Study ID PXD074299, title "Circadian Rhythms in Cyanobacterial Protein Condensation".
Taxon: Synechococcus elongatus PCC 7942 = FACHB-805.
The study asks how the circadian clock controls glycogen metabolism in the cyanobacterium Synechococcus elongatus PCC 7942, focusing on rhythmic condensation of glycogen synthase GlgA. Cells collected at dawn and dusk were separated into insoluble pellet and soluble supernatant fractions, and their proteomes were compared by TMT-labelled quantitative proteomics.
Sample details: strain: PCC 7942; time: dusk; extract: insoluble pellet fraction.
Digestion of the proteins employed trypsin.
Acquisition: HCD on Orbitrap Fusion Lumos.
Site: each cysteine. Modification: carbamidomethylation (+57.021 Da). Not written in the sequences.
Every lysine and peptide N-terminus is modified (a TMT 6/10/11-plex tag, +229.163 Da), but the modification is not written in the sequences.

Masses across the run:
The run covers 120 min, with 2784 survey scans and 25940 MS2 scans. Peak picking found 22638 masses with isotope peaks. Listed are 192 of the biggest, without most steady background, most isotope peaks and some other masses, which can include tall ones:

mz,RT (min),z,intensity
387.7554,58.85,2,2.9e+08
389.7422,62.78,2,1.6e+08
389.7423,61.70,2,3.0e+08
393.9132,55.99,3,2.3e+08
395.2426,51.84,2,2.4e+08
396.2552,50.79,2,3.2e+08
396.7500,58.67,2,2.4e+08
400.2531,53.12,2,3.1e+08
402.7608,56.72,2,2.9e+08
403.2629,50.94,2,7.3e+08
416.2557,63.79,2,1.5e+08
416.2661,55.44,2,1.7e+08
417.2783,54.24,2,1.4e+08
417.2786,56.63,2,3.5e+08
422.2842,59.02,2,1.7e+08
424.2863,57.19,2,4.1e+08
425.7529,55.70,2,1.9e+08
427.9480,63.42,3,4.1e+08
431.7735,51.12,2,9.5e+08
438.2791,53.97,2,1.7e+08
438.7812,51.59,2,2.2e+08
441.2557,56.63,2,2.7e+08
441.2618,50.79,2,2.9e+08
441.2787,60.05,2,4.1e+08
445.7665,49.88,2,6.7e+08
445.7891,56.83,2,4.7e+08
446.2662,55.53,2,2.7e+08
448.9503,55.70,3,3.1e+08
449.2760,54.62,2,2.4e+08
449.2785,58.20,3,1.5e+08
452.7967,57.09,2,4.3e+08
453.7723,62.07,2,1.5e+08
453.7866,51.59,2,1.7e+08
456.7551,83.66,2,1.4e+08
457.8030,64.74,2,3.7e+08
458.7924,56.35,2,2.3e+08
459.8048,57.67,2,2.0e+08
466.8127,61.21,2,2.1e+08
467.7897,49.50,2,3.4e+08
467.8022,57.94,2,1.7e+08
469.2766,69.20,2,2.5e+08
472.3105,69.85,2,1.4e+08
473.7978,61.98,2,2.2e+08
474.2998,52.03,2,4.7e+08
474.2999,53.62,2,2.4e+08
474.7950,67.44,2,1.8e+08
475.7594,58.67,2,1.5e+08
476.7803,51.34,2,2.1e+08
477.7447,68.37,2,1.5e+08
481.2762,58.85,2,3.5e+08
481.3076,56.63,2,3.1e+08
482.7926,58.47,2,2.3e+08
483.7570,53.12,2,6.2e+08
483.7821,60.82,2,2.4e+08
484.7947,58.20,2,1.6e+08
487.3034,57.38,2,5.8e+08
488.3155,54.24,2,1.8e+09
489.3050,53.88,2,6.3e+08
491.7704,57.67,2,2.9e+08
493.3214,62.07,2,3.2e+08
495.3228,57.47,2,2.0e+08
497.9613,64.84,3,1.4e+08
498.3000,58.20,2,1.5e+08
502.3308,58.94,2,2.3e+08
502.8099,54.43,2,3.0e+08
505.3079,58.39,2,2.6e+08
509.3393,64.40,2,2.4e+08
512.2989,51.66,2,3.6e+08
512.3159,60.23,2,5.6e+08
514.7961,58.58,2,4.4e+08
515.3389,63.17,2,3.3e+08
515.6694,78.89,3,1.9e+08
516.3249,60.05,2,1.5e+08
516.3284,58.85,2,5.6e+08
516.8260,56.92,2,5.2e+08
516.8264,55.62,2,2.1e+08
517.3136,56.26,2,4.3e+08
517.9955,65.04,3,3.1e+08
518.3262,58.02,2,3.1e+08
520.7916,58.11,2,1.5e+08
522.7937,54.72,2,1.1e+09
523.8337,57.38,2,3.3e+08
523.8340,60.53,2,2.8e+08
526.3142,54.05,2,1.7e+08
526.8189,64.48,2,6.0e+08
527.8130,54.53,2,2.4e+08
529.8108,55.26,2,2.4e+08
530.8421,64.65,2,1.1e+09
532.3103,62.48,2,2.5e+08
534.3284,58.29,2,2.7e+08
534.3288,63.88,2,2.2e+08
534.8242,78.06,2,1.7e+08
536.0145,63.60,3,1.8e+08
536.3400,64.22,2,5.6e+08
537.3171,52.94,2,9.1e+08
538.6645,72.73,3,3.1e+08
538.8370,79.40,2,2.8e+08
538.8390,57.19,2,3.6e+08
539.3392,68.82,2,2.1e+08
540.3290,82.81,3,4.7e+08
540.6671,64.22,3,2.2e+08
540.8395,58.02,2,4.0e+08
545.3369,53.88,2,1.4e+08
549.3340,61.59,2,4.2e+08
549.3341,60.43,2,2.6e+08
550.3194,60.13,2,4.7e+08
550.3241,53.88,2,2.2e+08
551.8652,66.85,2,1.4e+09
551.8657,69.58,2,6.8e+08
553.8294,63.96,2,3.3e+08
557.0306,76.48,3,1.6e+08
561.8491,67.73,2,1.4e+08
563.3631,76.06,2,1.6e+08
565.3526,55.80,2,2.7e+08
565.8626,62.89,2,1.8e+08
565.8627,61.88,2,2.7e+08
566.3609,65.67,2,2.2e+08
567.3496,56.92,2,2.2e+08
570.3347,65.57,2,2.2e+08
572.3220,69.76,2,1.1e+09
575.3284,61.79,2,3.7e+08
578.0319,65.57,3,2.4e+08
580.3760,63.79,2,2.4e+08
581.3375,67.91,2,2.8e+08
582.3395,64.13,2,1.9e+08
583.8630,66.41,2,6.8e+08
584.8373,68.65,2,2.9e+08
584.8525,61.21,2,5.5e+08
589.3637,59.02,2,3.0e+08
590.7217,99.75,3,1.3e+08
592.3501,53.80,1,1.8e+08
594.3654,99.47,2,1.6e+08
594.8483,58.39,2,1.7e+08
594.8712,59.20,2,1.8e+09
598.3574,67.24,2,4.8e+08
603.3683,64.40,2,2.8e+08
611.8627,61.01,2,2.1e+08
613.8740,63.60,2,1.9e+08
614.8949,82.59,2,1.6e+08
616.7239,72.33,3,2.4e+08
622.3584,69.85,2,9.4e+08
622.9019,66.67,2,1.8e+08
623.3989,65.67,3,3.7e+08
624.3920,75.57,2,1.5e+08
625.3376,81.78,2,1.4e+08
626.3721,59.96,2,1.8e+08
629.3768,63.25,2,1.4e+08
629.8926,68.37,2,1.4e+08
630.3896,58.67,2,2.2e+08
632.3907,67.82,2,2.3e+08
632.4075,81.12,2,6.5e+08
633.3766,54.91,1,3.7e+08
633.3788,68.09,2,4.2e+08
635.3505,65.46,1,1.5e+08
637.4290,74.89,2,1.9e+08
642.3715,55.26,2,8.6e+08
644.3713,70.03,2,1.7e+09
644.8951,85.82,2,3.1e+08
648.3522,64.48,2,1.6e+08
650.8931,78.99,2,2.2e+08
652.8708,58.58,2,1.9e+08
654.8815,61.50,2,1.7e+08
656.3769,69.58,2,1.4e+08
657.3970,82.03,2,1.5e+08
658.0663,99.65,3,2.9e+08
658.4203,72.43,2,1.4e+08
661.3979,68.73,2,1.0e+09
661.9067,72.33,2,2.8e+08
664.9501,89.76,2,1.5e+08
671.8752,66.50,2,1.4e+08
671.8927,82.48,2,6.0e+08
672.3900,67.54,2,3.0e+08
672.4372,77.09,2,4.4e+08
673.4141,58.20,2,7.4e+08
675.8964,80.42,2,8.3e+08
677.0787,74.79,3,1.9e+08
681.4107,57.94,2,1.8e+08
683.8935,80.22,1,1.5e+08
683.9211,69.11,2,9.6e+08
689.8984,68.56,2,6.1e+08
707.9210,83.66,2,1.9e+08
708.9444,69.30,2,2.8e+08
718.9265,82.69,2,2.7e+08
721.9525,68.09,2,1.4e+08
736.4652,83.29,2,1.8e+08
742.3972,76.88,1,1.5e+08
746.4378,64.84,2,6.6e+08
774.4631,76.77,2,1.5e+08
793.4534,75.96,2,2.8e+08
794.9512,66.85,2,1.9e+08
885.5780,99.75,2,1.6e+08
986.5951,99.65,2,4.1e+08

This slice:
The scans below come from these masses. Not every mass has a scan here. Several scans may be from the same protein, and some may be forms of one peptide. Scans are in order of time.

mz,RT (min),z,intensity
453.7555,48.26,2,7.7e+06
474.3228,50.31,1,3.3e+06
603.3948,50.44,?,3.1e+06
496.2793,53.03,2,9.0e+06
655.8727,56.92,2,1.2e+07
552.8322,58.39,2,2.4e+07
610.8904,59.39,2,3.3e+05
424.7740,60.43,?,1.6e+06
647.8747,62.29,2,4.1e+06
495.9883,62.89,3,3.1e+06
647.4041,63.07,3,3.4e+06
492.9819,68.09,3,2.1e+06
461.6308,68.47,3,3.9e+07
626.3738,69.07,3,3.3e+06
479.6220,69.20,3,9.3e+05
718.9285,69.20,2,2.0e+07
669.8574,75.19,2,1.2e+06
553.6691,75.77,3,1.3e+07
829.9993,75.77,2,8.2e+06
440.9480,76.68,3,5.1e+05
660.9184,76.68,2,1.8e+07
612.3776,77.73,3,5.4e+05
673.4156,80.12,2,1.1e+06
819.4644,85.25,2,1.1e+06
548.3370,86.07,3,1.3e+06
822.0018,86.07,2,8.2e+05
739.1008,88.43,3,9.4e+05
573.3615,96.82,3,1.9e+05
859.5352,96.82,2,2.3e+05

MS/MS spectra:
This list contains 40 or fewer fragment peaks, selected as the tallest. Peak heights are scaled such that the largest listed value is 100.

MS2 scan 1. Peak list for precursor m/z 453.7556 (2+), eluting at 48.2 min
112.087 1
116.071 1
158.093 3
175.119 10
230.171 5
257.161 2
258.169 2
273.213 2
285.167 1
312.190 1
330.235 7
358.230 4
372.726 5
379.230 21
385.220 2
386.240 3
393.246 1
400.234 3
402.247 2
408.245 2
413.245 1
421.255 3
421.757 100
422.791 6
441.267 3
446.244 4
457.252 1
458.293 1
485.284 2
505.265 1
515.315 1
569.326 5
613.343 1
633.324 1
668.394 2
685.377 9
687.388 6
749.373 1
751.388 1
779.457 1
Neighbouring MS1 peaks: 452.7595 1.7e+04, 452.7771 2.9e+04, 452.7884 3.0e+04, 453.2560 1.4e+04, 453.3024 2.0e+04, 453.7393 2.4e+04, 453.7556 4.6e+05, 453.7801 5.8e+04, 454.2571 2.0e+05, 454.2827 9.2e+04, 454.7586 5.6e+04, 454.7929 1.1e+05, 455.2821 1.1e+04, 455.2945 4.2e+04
Marked peaks: no ion series assigned
Peptide call: not identified

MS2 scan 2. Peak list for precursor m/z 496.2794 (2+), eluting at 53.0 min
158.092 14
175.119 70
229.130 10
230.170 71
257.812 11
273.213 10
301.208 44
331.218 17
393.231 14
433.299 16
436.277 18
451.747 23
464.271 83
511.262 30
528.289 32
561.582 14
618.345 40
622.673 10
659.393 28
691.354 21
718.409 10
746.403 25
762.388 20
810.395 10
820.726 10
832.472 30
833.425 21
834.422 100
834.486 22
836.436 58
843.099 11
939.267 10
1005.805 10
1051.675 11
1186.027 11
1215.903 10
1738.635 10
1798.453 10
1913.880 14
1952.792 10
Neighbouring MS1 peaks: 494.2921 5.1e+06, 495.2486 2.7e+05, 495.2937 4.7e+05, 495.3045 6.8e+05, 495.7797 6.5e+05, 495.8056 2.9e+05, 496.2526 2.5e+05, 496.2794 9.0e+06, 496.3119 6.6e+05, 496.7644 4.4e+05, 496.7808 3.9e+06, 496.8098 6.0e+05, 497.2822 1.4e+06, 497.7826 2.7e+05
Marked peaks: 175.119 y1 +R, 528.289 y5, 691.354 y6 +Y, 301.208 b1 +A, 464.271 b2 +Y, 618.345 b4 +PG, 746.403 b5 +Q, 158.092 y1-NH3, 229.130 y2-NH3, 511.262 y5-NH3, 273.213 a1, 436.277 a2, 718.409 a5, 230.170 tag ion
Peptide call: AYPGQAR
How sure: firm, 99%
Also possible: none
From: 3-octaprenyl-4hydroxybenzoate decarboxylase (Synpcc7942_2588, Q31K01)

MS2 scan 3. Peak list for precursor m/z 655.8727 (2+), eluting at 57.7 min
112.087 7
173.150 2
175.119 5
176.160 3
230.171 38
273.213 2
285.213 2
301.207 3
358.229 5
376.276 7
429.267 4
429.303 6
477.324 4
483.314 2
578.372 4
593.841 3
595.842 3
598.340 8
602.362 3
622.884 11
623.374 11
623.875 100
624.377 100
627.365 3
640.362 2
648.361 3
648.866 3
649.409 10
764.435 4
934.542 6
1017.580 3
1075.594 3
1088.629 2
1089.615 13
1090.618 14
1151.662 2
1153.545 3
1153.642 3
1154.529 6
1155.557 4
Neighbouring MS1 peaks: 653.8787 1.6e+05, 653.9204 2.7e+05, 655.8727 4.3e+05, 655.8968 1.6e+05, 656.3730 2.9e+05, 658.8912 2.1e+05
Marked peaks: 376.276 y1 +K, 477.324 y2 +T, 578.372 y3 +T, 649.409 y4 +A, 764.435 y5 +D, 934.542 y7 +GI, 483.314 b3-CH4SO, 598.340 b4-CH4SO, 623.875 p-CH4SO++, 230.171 tag ion, 624.377 p-CH4SO++ 13C
Peptide call: M(ox)GIDATTK
How sure: good, 90%
Also possible: none
From: 3-octaprenyl-4hydroxybenzoate decarboxylase (Synpcc7942_2588, Q31K01)

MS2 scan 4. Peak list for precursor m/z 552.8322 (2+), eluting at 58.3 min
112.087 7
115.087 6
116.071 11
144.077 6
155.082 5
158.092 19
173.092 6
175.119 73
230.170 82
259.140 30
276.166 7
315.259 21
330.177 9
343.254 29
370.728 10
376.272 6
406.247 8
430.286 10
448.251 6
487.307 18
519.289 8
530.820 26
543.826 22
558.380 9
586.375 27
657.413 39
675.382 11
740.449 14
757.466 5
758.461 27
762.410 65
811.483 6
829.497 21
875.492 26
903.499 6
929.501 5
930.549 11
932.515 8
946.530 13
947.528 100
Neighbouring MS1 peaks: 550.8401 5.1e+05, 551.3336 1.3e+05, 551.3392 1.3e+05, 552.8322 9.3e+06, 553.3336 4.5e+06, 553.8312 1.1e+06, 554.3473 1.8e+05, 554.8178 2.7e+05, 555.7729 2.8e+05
Marked peaks: 175.119 y1 +R, 276.166 y2 +T, 448.251 y4 +TA, 519.289 y5 +A, 675.382 y7 +GV, 762.410 y8 +S, 343.254 b1 +L, 430.286 b2 +S, 487.307 b3 +G, 586.375 b4 +V, 657.413 b5 +A, 758.461 b6 +T, 829.497 b7 +A, 930.549 b8 +T, 158.092 y1-NH3, 259.140 y2-NH3, 330.177 y3-NH3, 740.449 b6-H2O, 811.483 b7-H2O, 315.259 a1, 558.380 a4, 543.826 p-H2O++, 155.082 int. AT-H2O, 173.092 int. AT, 112.087 imm(R-NH3), 230.170 tag ion
Peptide call: LSGVATATR
How sure: firm, 99%
Also possible: none
From: Probable nicotinate-nucleotide pyrophosphorylase [carboxylating] (Synpcc7942_0951, Q31PN8)

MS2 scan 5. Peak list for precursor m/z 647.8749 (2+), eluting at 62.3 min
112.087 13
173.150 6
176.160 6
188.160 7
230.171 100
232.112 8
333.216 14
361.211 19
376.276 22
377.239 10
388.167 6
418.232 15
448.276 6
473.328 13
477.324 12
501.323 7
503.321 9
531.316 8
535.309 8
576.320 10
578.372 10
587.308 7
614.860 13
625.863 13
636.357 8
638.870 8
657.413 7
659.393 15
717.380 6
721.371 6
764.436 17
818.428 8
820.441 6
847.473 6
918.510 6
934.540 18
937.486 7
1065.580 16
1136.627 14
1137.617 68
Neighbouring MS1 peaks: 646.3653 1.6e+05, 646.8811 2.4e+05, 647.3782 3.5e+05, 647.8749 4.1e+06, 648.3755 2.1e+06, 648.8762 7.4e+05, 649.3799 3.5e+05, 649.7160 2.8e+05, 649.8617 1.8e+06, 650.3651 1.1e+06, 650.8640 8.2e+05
Against scan 3, the neutral mass is about 16.00 Da lighter. The peaks in common include that scan's y1, y2, y3, y5 and y7.
Marked peaks: 376.276 y1 +K, 477.324 y2 +T, 578.372 y3 +T, 764.436 y5 +DA, 934.540 y7 +GI, 361.211 b1 +M, 418.232 b2 +G, 531.316 b3 +I, 717.380 b5 +DA, 818.428 b6 +T, 333.216 a1, 503.321 a3, 638.870 p-H2O++, 230.171 tag ion
Peptide call: MGIDATTK
How sure: firm, 99%
Also possible: none
From: 3-octaprenyl-4hydroxybenzoate decarboxylase (Synpcc7942_2588, Q31K01)

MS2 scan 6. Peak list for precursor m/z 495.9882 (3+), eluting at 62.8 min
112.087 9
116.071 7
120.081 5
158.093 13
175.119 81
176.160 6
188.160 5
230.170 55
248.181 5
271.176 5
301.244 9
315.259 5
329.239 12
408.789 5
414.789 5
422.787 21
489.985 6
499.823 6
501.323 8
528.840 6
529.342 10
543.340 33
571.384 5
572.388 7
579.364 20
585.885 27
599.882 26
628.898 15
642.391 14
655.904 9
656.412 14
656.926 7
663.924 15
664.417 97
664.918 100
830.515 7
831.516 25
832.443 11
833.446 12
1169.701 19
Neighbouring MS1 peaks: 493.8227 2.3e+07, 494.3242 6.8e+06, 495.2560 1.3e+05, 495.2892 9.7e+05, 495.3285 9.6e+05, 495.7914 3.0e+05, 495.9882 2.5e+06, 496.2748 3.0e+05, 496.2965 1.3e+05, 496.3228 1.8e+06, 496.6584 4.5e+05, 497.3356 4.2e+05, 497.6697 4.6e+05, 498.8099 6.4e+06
Marked peaks: 175.119 y1 +R, 642.391 y6, 528.840 y8++ +GK, 579.364 y9++ +T, 329.239 b1 +V, 422.787 b4++ +TGK, 499.823 b6++ +PG, 543.340 b7++ +S, 599.882 b8++ +L, 158.093 y1-NH3, 271.176 y2-NH3, 301.244 a1, 489.985 p-H2O+++, 112.087 imm(R-NH3), 230.170 tag ion
Peptide call: VTGKPGSLLR
How sure: firm, 99%
Also possible: none
From: Type 2 NADH dehydrogenase (Synpcc7942_0198, Q31RT9)

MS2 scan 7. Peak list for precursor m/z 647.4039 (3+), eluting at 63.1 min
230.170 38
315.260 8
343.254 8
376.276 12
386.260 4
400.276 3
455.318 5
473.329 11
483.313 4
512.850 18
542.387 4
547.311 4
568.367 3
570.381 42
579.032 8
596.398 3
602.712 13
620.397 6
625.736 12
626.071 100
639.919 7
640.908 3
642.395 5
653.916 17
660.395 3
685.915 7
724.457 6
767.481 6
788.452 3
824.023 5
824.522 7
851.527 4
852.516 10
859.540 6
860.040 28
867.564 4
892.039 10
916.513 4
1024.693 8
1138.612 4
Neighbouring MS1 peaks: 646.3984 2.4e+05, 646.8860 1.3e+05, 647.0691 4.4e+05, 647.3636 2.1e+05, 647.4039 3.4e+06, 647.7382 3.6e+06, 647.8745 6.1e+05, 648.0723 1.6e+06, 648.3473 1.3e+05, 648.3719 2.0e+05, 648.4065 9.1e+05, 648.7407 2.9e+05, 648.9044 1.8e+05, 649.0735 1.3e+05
Marked peaks: 376.276 y1 +K, 473.329 y2 +P, 570.381 y3 +P, 1024.693 y5 +PK, 512.850 y5++, 640.908 y7++ +QQ, 343.254 b1 +L, 400.276 b2 +G, 547.311 b3 +M(ox), 660.395 b4 +L, 788.452 b5 +Q, 916.513 b6 +Q, 685.915 b8++ +PK, 455.318 y2-H2O, 568.367 y6-NH3++, 483.313 b3-CH4SO, 596.398 b4-CH4SO, 724.457 b5-CH4SO, 852.516 b6-CH4SO, 315.260 a1, 626.071 p-CH4SO+++, 230.170 tag ion
Peptide call: LGM(ox)LQQPKPPK
How sure: firm, 99%
Also possible: none
From: 3-octaprenyl-4hydroxybenzoate decarboxylase (Synpcc7942_2588, Q31K01)

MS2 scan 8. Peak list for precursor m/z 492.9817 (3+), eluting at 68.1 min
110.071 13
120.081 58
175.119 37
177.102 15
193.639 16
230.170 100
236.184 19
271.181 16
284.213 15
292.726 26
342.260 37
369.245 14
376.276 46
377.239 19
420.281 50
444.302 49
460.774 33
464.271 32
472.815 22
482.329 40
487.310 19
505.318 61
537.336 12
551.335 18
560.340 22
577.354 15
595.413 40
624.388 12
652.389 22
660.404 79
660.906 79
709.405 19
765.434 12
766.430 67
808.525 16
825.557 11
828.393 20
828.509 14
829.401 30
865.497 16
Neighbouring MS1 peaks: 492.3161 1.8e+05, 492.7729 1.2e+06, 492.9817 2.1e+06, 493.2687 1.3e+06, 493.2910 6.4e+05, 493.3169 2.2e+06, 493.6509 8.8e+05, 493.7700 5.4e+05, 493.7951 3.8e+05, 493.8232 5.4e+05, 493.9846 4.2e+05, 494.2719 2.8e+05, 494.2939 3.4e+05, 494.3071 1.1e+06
Marked peaks: 376.276 y1 +K, 505.318 y2 +E, 652.389 y3 +F, 709.405 y4 +G, 766.430 y5 +G, 865.497 y6 +V, 193.639 b1++ +R, 825.557 b6, 551.335 b8++ +FE, 537.336 y8-H2O++, 482.329 b2-NH3, 595.413 b3-NH3, 808.525 b6-NH3, 487.310 p-NH3+++, 120.081 imm(F), 230.170 tag ion
Peptide call: RLIVGGFEK
How sure: firm, 99%
Also possible: none
From: Lysine--tRNA ligase (lysS, Q31KH4)

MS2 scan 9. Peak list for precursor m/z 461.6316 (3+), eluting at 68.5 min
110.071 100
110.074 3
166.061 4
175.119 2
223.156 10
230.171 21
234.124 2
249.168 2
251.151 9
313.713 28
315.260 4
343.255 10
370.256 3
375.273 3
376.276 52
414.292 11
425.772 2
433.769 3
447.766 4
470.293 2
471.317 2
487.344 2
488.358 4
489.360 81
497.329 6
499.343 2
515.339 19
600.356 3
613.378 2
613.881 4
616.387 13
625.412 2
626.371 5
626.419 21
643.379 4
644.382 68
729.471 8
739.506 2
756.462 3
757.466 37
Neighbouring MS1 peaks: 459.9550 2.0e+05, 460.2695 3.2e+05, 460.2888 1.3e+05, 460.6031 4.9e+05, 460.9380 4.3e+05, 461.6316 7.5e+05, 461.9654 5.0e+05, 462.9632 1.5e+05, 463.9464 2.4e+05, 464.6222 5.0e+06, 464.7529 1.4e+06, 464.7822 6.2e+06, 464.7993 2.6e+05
Marked peaks: 376.276 y1 +K, 489.360 y2 +L, 626.419 y3 +H, 313.713 y3++, 739.506 y4 +L, 370.256 y4++, 343.255 b1 +I, 414.292 b2 +A, 515.339 b3 +T, 644.382 b4 +E, 757.466 b5 +L, 447.766 b6++ +H, 425.772 y5-H2O++, 497.329 b3-H2O, 626.371 b4-H2O, 315.260 a1, 487.344 a3, 616.387 a4, 729.471 a5, 223.156 int. LH-CO, 251.151 int. LH, 110.071 imm(H), 230.171 tag ion
Peptide call: IATELHLK
How sure: firm, 99%
Also possible: none
From: Lysine--tRNA ligase (lysS, Q31KH4)

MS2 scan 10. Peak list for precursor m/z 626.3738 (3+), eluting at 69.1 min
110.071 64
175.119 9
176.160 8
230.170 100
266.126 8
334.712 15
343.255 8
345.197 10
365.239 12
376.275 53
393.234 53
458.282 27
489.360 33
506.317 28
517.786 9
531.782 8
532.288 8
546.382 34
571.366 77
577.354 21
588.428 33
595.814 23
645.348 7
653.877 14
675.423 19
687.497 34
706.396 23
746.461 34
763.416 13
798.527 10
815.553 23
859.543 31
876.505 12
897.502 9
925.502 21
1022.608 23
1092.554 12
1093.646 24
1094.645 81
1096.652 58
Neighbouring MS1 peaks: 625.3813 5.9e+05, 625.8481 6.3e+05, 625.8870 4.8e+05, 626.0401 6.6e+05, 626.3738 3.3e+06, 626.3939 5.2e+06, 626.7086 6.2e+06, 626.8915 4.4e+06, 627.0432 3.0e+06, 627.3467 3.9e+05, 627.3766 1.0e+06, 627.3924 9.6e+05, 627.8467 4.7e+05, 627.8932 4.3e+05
Marked peaks: 376.275 y1 +K, 489.360 y2 +L, 588.428 y3 +V, 687.497 y4 +V, 815.553 y5 +Q, 653.877 y9++, 345.197 b1 +D, 458.282 b2 +L, 571.366 b3 +L, 925.502 b6 +PPC, 531.782 b7++ +H, 595.814 b8++ +Q, 645.348 b9++ +V, 798.527 y5-NH3, 897.502 a6, 266.126 int. HQ, 110.071 imm(H), 230.170 tag ion, 532.288 b7++ 13C
Peptide call: DLLPPCHQVVLK
How sure: firm, 99%
Also possible: none
From: 3-octaprenyl-4hydroxybenzoate decarboxylase (Synpcc7942_2588, Q31K01)
Probably co-isolated: YLAEGLK/2 at m/z 626.39, with 506.317 b2, 546.382 y3, 577.354 b3, 675.423 y4, 706.396 b4, 746.461 y5, 763.416 b5, 859.543 y6, 876.505 b6

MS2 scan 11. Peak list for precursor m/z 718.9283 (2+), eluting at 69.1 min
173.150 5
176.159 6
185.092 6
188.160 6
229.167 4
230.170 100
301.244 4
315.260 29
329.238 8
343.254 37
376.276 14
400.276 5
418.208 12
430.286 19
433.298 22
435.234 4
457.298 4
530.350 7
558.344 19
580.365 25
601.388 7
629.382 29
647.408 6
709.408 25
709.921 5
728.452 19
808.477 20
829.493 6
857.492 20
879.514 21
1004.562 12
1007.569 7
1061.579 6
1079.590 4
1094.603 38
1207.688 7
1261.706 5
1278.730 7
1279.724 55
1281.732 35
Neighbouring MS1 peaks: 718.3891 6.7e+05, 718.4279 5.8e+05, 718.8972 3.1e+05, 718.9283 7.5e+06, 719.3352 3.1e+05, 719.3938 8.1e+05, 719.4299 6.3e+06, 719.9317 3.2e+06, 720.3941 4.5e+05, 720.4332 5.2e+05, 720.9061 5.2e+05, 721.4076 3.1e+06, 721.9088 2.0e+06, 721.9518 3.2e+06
Marked peaks: 376.276 y1 +K, 433.298 y2 +G, 580.365 y3 +F, 709.408 y4 +E, 808.477 y5 +V, 879.514 y6 +A, 1007.569 y7 +Q, 1094.603 y8 +S, 343.254 b1 +I, 430.286 b2 +S, 558.344 b3 +Q, 629.382 b4 +A, 728.452 b5 +V, 857.492 b6 +E, 1004.562 b7 +F, 1061.579 b8 +G, 315.260 a1, 530.350 a3, 601.388 a4, 829.493 a6, 709.921 p-H2O++, 230.170 tag ion
Peptide call: ISQAVEFGK
How sure: firm, 99%
Also possible: none
From: 3-octaprenyl-4hydroxybenzoate decarboxylase (Synpcc7942_2588, Q31K01)

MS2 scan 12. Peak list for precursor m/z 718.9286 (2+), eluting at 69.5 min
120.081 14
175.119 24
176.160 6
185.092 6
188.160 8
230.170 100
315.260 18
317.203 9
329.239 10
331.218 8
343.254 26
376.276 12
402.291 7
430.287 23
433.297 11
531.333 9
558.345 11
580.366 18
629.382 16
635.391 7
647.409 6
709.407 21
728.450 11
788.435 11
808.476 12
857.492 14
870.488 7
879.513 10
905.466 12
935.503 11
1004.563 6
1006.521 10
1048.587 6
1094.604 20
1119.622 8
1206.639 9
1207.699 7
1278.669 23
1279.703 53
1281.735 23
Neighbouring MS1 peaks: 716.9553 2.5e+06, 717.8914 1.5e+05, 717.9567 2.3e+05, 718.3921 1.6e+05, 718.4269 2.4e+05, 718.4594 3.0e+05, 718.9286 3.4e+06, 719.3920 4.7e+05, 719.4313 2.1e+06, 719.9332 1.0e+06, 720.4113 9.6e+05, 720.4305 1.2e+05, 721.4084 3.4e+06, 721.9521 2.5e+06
Same precursor as scan 11 and at about the same time. Shared peaks include that scan's b7, y1, y2, y3, y4, y5, y6 and y8.
Marked peaks: 376.276 y1 +K, 433.297 y2 +G, 580.366 y3 +F, 709.407 y4 +E, 808.476 y5 +V, 879.513 y6 +A, 1094.604 y8 +SQ, 343.254 b1 +I, 430.287 b2 +S, 558.345 b3 +Q, 629.382 b4 +A, 728.450 b5 +V, 857.492 b6 +E, 1004.563 b7 +F, 315.260 a1, 402.291 a2, 120.081 imm(F), 230.170 tag ion
Peptide call: ISQAVEFGK
How sure: firm, 99%
Also possible: none
From: 3-octaprenyl-4hydroxybenzoate decarboxylase (Synpcc7942_2588, Q31K01)
Probably co-isolated: TVTPGGAGPFFR/2 at m/z 718.40, with 175.119 y1, 531.333 b3, 870.488 b8, 905.466 y9, 1006.521 y10

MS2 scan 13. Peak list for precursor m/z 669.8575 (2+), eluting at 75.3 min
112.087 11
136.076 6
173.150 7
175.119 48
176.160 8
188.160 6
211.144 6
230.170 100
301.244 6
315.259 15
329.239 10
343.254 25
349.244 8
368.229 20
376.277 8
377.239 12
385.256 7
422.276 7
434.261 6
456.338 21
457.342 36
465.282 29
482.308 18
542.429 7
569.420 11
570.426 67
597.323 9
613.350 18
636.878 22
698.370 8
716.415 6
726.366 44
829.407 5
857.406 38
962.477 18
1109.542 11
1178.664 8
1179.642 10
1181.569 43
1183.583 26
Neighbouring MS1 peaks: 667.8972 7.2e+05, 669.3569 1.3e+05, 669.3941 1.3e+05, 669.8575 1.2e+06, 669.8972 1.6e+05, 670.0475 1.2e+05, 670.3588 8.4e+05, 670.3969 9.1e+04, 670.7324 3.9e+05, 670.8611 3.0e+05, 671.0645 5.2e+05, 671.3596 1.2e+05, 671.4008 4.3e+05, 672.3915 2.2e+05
Marked peaks: 175.119 y1 +R, 385.256 y3 +PI, 482.308 y4 +P, 613.350 y5 +M, 962.477 y8 +GYE, 377.239 b1 +F, 434.261 b2 +G, 597.323 b3 +Y, 726.366 b4 +E, 857.406 b5 +M, 368.229 y3-NH3, 465.282 y4-NH3, 349.244 a1, 698.370 a4, 829.407 a5, 112.087 imm(R-NH3), 136.076 imm(Y), 230.170 tag ion
Peptide call: FGYEMPPIR
How sure: firm, 99%
Also possible: none
From: 3-octaprenyl-4hydroxybenzoate decarboxylase (Synpcc7942_2588, Q31K01)

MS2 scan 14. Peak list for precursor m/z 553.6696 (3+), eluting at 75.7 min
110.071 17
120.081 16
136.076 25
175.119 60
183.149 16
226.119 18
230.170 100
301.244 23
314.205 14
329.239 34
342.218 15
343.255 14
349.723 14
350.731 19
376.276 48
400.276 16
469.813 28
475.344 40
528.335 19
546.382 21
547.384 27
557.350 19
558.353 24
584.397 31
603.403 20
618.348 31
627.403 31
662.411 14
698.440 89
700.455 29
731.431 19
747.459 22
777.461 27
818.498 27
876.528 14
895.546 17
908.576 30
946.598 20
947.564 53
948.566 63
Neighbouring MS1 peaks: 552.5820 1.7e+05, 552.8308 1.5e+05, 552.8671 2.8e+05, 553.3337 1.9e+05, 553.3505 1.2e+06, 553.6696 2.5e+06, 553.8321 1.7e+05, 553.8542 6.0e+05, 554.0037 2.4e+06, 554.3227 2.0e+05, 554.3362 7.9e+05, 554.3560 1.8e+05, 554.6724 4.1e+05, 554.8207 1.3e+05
Marked peaks: 376.276 y1 +K, 475.344 y2 +V, 603.403 y3 +Q, 700.455 y4 +P, 350.731 y4++, 618.348 b3 +M(ox)LQ, 731.431 b4 +L, 342.218 y4-NH3++, 895.546 b6-CH4SO, 230.170 tag ion
Peptide call: M(ox)LQLLDPQVK
How sure: firm, 99%
Also possible: none
From: Probable nicotinate-nucleotide pyrophosphorylase [carboxylating] (Synpcc7942_0951, Q31PN8)
Probably co-isolated: VALAYALR/2 at m/z 553.35, with 175.119 y1, 400.276 b2, 584.397 b4, 747.459 b5, 777.461 y7, 818.498 b6

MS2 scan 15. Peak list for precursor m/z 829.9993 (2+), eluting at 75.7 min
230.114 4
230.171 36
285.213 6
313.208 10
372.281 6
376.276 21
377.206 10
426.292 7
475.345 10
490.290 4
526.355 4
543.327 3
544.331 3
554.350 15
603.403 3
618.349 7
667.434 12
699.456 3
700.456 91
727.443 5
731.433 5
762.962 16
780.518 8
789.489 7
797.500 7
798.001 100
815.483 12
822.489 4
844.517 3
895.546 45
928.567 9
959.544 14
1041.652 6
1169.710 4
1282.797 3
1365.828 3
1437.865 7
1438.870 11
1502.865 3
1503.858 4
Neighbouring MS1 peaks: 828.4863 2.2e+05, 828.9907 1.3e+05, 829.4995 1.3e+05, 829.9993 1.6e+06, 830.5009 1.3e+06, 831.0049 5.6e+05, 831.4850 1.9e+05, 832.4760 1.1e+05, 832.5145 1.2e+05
Same neutral mass as scan 14, at another charge and at about the same time. The peaks in common include that scan's b3, b4, y1, y2, y3 and y4.
Marked peaks: 376.276 y1 +K, 475.345 y2 +V, 603.403 y3 +Q, 700.456 y4 +P, 815.483 y5 +D, 928.567 y6 +L, 1041.652 y7 +L, 1169.710 y8 +Q, 1282.797 y9 +L, 377.206 b1 +M(ox), 490.290 b2 +L, 618.349 b3 +Q, 731.433 b4 +L, 844.517 b5 +L, 959.544 b6 +D, 426.292 b2-CH4SO, 554.350 b3-CH4SO, 667.434 b4-CH4SO, 780.518 b5-CH4SO, 895.546 b6-CH4SO, 798.001 p-CH4SO++, 230.171 tag ion
Peptide call: M(ox)LQLLDPQVK
How sure: firm, 99%
Also possible: none
From: Probable nicotinate-nucleotide pyrophosphorylase [carboxylating] (Synpcc7942_0951, Q31PN8)

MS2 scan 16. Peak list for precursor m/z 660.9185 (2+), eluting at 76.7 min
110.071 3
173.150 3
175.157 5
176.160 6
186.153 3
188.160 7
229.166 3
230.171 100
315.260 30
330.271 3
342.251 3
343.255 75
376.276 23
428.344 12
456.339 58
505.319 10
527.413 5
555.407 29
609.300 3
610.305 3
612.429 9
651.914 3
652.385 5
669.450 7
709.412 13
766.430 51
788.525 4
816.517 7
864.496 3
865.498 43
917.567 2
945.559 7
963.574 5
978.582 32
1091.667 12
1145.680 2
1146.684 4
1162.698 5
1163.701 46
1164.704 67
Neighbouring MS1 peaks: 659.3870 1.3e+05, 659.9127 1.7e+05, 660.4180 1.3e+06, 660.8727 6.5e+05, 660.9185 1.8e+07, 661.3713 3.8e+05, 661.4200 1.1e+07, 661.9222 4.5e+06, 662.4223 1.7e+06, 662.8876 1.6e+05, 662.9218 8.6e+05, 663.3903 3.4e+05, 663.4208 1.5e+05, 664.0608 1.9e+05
Relative to scan 8, this peptide measures about 156.10 Da lighter. Shared peaks include that scan's y1, y2, y3, y4, y5 and y6. Moved by the same mass: that scan's b6 to 669.450 (b5 here).
Marked peaks: 376.276 y1 +K, 505.319 y2 +E, 652.385 y3 +F, 709.412 y4 +G, 766.430 y5 +G, 865.498 y6 +V, 978.582 y7 +I, 343.255 b1 +L, 456.339 b2 +I, 555.407 b3 +V, 612.429 b4 +G, 669.450 b5 +G, 816.517 b6 +F, 945.559 b7 +E, 315.260 a1, 428.344 a2, 527.413 a3, 788.525 a6, 917.567 a7, 651.914 p-H2O++, 230.171 tag ion
Peptide call: LIVGGFEK
How sure: firm, 99%
Also possible: none
From: Lysine--tRNA ligase (lysS, Q31KH4)

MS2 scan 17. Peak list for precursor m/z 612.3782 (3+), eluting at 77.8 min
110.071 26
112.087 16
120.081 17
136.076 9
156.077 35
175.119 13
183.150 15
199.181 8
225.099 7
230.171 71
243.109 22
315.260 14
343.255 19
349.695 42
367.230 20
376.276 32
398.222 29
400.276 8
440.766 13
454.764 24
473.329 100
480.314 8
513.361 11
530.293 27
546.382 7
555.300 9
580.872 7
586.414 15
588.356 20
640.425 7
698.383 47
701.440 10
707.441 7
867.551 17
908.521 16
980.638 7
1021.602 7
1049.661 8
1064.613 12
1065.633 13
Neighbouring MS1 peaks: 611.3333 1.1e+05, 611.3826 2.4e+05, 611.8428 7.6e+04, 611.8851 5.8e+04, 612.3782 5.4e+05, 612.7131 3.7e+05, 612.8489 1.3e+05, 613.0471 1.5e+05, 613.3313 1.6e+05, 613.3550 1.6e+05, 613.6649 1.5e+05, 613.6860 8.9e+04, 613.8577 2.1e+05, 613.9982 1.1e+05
Marked peaks: 376.276 y1 +K, 473.329 y2 +P, 588.356 y3 +D, 701.440 y4 +I, 367.230 b1 +H, 530.293 b2 +Y, 698.383 b4 +PA, 349.695 b4++, 398.222 b5++ +P, 908.521 b6 +I, 454.764 b6++, 1021.602 b7 +I, 110.071 imm(H), 136.076 imm(Y), 230.171 tag ion
Peptide call: HYPAPIILIDPK
How sure: firm, 99%
Also possible: none
From: Type 2 NADH dehydrogenase (Synpcc7942_0198, Q31RT9)

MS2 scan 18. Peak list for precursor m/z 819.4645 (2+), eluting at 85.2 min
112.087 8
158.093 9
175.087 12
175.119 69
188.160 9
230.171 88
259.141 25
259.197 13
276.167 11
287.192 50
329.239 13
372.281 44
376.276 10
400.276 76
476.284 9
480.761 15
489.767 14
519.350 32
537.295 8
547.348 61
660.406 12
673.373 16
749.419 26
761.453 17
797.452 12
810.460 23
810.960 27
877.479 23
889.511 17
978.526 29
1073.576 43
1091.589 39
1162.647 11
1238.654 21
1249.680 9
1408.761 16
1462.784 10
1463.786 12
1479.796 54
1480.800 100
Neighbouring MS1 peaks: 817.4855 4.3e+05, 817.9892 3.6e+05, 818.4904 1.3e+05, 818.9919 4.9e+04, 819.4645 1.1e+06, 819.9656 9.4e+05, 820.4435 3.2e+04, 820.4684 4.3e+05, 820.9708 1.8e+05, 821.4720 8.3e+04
Marked peaks: 175.119 y1 +R, 276.167 y2 +T, 476.284 y4 +SL, 660.406 y6 +IA, 761.453 y7 +T, 889.511 y8 +Q, 1238.654 y10 +FW(ox), 287.192 b1 +G, 400.276 b2 +L, 547.348 b3 +F, 749.419 b4 +W(ox), 877.479 b5 +Q, 978.526 b6 +T, 1162.647 b8 +IA, 1249.680 b9 +S, 158.093 y1-NH3, 259.141 y2-NH3, 537.295 y9-H2O++, 259.197 a1, 372.281 a2, 519.350 a3, 810.460 p-H2O++, 810.960 p-NH3++, 112.087 imm(R-NH3), 230.171 tag ion
Peptide call: GLFW(ox)QTIASLTR
How sure: good, 90%
Also possible: none
From: Bicarbonate transport system permease protein CmpB (cmpB, Q55106)

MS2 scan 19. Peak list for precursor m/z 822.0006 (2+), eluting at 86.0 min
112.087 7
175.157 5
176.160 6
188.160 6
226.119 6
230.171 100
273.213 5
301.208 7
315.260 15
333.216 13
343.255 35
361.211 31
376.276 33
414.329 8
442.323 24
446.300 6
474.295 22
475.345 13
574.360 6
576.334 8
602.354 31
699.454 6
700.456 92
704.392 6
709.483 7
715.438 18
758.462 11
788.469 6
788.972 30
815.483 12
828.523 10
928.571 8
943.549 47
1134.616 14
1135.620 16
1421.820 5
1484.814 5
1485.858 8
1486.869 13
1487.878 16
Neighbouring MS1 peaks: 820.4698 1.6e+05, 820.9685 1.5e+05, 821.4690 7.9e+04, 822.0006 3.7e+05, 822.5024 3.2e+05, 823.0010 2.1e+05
Against scan 15, this peptide measures about 16.00 Da lighter. The peaks in common include scan 15's y1, y2, y4, y5 and y6. Moved by the same mass: scan 15's b1 to 361.211, b2 to 474.295, b3 to 602.354, b4 to 715.438, b5 to 828.523.
Marked peaks: 376.276 y1 +K, 475.345 y2 +V, 700.456 y4 +PQ, 815.483 y5 +D, 928.571 y6 +L, 361.211 b1 +M, 474.295 b2 +L, 602.354 b3 +Q, 715.438 b4 +L, 828.523 b5 +L, 943.549 b6 +D, 333.216 a1, 446.300 a2, 574.360 a3, 226.119 int. PQ, 230.171 tag ion
Peptide call: MLQLLDPQVK
How sure: firm, 99%
Also possible: none
From: Probable nicotinate-nucleotide pyrophosphorylase [carboxylating] (Synpcc7942_0951, Q31PN8)

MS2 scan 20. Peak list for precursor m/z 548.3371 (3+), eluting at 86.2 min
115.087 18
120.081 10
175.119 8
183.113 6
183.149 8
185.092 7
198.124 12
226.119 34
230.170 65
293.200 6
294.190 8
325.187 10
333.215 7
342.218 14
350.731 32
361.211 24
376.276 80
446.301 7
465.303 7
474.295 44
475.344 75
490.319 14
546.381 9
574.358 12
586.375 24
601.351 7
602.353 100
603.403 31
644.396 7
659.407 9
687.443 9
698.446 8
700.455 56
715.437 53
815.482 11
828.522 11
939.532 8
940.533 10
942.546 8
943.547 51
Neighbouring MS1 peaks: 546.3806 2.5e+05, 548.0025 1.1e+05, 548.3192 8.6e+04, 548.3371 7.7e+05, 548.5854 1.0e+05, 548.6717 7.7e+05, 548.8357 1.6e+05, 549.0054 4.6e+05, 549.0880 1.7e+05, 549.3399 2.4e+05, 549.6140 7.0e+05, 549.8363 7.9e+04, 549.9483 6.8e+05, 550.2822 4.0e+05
The same neutral mass as scan 19, at another charge and at about the same time. Recurring here: scan 19's b3, b4, b5, b6, y1, y2, y4 and y5.
Marked peaks: 376.276 y1 +K, 475.344 y2 +V, 603.403 y3 +Q, 700.455 y4 +P, 350.731 y4++, 815.482 y5 +D, 361.211 b1 +M, 474.295 b2 +L, 602.353 b3 +Q, 715.437 b4 +L, 828.522 b5 +L, 943.547 b6 +D, 586.375 y3-NH3, 342.218 y4-NH3++, 333.215 a1, 446.301 a2, 574.358 a3, 687.443 a4, 198.124 int. PQ-CO, 226.119 int. PQ, 325.187 int. PQV, 230.170 tag ion
Peptide call: MLQLLDPQVK
How sure: firm, 99%
Also possible: none
From: Probable nicotinate-nucleotide pyrophosphorylase [carboxylating] (Synpcc7942_0951, Q31PN8)

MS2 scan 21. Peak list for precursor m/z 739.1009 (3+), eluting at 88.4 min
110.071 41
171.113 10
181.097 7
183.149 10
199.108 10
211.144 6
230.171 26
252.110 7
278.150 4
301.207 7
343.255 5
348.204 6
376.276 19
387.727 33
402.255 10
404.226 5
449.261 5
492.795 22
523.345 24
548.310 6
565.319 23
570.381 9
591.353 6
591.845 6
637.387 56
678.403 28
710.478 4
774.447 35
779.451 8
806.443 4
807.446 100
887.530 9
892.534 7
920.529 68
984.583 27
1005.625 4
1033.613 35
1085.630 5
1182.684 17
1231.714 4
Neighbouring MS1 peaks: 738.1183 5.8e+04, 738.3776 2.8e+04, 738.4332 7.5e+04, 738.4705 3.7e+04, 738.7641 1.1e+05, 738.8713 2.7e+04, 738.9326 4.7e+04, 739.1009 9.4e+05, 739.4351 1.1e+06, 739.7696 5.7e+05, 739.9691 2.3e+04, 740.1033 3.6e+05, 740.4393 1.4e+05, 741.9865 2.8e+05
Marked peaks: 376.276 y1 +K, 523.345 y2 +F, 637.387 y3 +N, 774.447 y4 +H, 387.727 y4++, 887.530 y5 +L, 984.583 y6 +P, 492.795 y6++, 1085.630 y7 +T, 1182.684 y8 +P, 591.845 y8++, 301.207 b1 +A, 402.255 b2 +T, 565.319 b3 +Y, 678.403 b4 +L, 807.446 b5 +E, 920.529 b6 +L, 1033.613 b7 +L, 1231.714 b9 +PT, 779.451 a5, 892.534 a6, 1005.625 a7, 171.113 int. PT-CO, 181.097 int. PT-H2O, 183.149 int. LP-CO, 199.108 int. PT, 211.144 int. LP, 252.110 int. HN, 348.204 int. PLH, 110.071 imm(H), 230.171 tag ion
Peptide call: ATYLELLPTPLHNFK
How sure: firm, 99%
Also possible: none
From: Type 2 NADH dehydrogenase (Synpcc7942_0198, Q31RT9)

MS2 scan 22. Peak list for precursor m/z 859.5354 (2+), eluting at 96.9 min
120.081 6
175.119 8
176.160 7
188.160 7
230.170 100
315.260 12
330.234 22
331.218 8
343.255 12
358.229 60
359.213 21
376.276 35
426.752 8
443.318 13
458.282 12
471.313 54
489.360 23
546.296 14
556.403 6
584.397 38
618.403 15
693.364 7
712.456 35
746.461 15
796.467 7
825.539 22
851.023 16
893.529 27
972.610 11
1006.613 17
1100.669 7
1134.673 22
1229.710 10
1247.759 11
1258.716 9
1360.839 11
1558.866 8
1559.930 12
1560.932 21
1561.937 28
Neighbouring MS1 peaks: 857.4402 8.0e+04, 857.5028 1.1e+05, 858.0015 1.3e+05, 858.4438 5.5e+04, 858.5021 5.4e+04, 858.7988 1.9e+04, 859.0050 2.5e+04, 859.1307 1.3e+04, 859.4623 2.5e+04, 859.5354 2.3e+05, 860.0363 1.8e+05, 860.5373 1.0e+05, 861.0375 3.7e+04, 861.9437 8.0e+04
Marked peaks: 376.276 y1 +K, 489.360 y2 +L, 618.403 y3 +E, 746.461 y4 +Q, 893.529 y5 +F, 1006.613 y6 +L, 1134.673 y7 +Q, 1247.759 y8 +I, 1360.839 y9 +L, 358.229 b1 +Q, 471.313 b2 +L, 584.397 b3 +I, 712.456 b4 +Q, 825.539 b5 +L, 972.610 b6 +F, 1100.669 b7 +Q, 1229.710 b8 +E, 330.234 a1, 443.318 a2, 556.403 a3, 851.023 p-NH3++, 120.081 imm(F), 230.170 tag ion
Peptide call: QLIQLFQELK
How sure: firm, 99%
Also possible: none
From: ATPase (Synpcc7942_0560, Q31QS7)

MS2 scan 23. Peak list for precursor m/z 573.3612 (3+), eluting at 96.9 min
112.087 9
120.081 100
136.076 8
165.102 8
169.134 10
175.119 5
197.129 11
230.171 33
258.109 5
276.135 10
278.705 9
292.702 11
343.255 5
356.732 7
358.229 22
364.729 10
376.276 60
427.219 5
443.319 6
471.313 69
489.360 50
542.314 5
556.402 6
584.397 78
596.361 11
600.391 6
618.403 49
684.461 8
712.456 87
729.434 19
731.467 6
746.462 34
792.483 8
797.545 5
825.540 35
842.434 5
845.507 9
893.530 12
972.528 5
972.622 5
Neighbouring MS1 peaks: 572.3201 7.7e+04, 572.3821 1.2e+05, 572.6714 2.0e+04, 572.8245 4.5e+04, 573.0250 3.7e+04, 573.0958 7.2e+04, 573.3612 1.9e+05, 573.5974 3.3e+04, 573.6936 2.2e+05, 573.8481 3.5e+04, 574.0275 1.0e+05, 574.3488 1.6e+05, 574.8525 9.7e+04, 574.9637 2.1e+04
The same neutral mass as scan 22, at another charge and at about the same time. The peaks in common include that scan's b3, b4, b5, y1, y2, y3, y4 and y5.
Marked peaks: 376.276 y1 +K, 489.360 y2 +L, 618.403 y3 +E, 746.462 y4 +Q, 893.530 y5 +F, 358.229 b1 +Q, 471.313 b2 +L, 584.397 b3 +I, 712.456 b4 +Q, 825.540 b5 +L, 600.391 y3-H2O, 729.434 y4-NH3, 364.729 y4-H2O++, 443.319 a2, 556.402 a3, 684.461 a4, 797.545 a5, 258.109 int. QE, 276.135 int. FQ, 120.081 imm(F), 230.171 tag ion
Peptide call: QLIQLFQELK
How sure: firm, 99%
Also possible: none
From: ATPase (Synpcc7942_0560, Q31QS7)

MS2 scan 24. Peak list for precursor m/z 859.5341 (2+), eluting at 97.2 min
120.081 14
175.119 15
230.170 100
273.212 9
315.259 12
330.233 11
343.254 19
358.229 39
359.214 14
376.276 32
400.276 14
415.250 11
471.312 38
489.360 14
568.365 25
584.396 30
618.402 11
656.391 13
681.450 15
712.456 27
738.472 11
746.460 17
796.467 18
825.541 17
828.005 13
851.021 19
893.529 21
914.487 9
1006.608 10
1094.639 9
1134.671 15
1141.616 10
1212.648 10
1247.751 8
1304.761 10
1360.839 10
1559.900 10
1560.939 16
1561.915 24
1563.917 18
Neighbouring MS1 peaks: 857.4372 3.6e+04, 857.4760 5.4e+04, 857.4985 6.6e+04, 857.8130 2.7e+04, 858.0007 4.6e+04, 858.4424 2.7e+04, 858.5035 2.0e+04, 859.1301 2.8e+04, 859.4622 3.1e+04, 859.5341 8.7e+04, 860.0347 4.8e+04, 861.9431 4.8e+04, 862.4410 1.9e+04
The same precursor as scan 22 and at about the same time. The peaks in common include that scan's y2, y3, y4, y5, y6, y7, y8 and y9.
Marked peaks: 376.276 y1 +K, 489.360 y2 +L, 618.402 y3 +E, 746.460 y4 +Q, 893.529 y5 +F, 1006.608 y6 +L, 1134.671 y7 +Q, 1247.751 y8 +I, 1360.839 y9 +L, 358.229 b1 +Q, 471.312 b2 +L, 584.396 b3 +I, 712.456 b4 +Q, 825.541 b5 +L, 330.233 a1, 851.021 p-NH3++, 120.081 imm(F), 230.170 tag ion
Peptide call: QLIQLFQELK
How sure: firm, 99%
Also possible: none
From: ATPase (Synpcc7942_0560, Q31QS7)

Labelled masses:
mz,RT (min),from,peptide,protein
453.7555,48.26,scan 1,not assigned,-
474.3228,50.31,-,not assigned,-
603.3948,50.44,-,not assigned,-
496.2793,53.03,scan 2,AYPGQAR,3-octaprenyl-4hydroxybenzoate decarboxylase (Q31K01)
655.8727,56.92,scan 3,M(ox)GIDATTK,3-octaprenyl-4hydroxybenzoate decarboxylase (Q31K01)
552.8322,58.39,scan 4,LSGVATATR,Probable nicotinate-nucleotide pyrophosphorylase [carboxylating] (Q31PN8)
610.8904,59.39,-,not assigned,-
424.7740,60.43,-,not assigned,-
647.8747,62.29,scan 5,MGIDATTK,3-octaprenyl-4hydroxybenzoate decarboxylase (Q31K01)
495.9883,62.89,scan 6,VTGKPGSLLR,Type 2 NADH dehydrogenase (Q31RT9)
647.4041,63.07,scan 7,LGM(ox)LQQPKPPK,3-octaprenyl-4hydroxybenzoate decarboxylase (Q31K01)
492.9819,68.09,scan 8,RLIVGGFEK,lysS
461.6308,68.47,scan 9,IATELHLK,lysS
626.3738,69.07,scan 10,DLLPPCHQVVLK,3-octaprenyl-4hydroxybenzoate decarboxylase (Q31K01)
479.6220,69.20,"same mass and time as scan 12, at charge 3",ISQAVEFGK,3-octaprenyl-4hydroxybenzoate decarboxylase (Q31K01)
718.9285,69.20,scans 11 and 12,ISQAVEFGK,3-octaprenyl-4hydroxybenzoate decarboxylase (Q31K01)
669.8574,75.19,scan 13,FGYEMPPIR,3-octaprenyl-4hydroxybenzoate decarboxylase (Q31K01)
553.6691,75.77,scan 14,M(ox)LQLLDPQVK,Probable nicotinate-nucleotide pyrophosphorylase [carboxylating] (Q31PN8)
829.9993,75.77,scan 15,M(ox)LQLLDPQVK,Probable nicotinate-nucleotide pyrophosphorylase [carboxylating] (Q31PN8)
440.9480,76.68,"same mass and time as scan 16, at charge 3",LIVGGFEK,lysS
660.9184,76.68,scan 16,LIVGGFEK,lysS
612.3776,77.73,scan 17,HYPAPIILIDPK,Type 2 NADH dehydrogenase (Q31RT9)
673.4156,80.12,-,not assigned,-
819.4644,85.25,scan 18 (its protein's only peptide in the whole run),GLFW(ox)QTIASLTR,cmpB (rests on one peptide)
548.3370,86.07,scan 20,MLQLLDPQVK,Probable nicotinate-nucleotide pyrophosphorylase [carboxylating] (Q31PN8)
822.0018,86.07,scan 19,MLQLLDPQVK,Probable nicotinate-nucleotide pyrophosphorylase [carboxylating] (Q31PN8)
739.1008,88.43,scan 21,ATYLELLPTPLHNFK,Type 2 NADH dehydrogenase (Q31RT9)
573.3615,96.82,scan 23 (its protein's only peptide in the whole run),QLIQLFQELK,ATPase (Q31QS7) (rests on one peptide)
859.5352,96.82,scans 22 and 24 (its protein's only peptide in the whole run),QLIQLFQELK,ATPase (Q31QS7) (rests on one peptide)

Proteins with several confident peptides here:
- Scans 2, 3, 5, 7, 10, 11, 12 and 13: 6 peptides of 3-octaprenyl-4hydroxybenzoate decarboxylase (Synpcc7942_2588, Q31K01). These scans cover residues 88-98, 100-108, 121-132, 367-373, 445-452 and 497-505 of its 506 residues.
- Scans 4, 14, 15, 19 and 20: 2 peptides of Probable nicotinate-nucleotide pyrophosphorylase [carboxylating] (Synpcc7942_0951, Q31PN8). These scans cover residues 58-67 and 108-116 of its 282 residues.
- Scans 6, 17 and 21: 3 peptides of Type 2 NADH dehydrogenase (Synpcc7942_0198, Q31RT9). These scans cover residues 31-42, 379-388 and 390-404 of its 478 residues.
- Scans 8, 9 and 16: 3 peptides of Lysine--tRNA ligase (lysS, Q31KH4). These scans cover residues 230-246 of its 504 residues.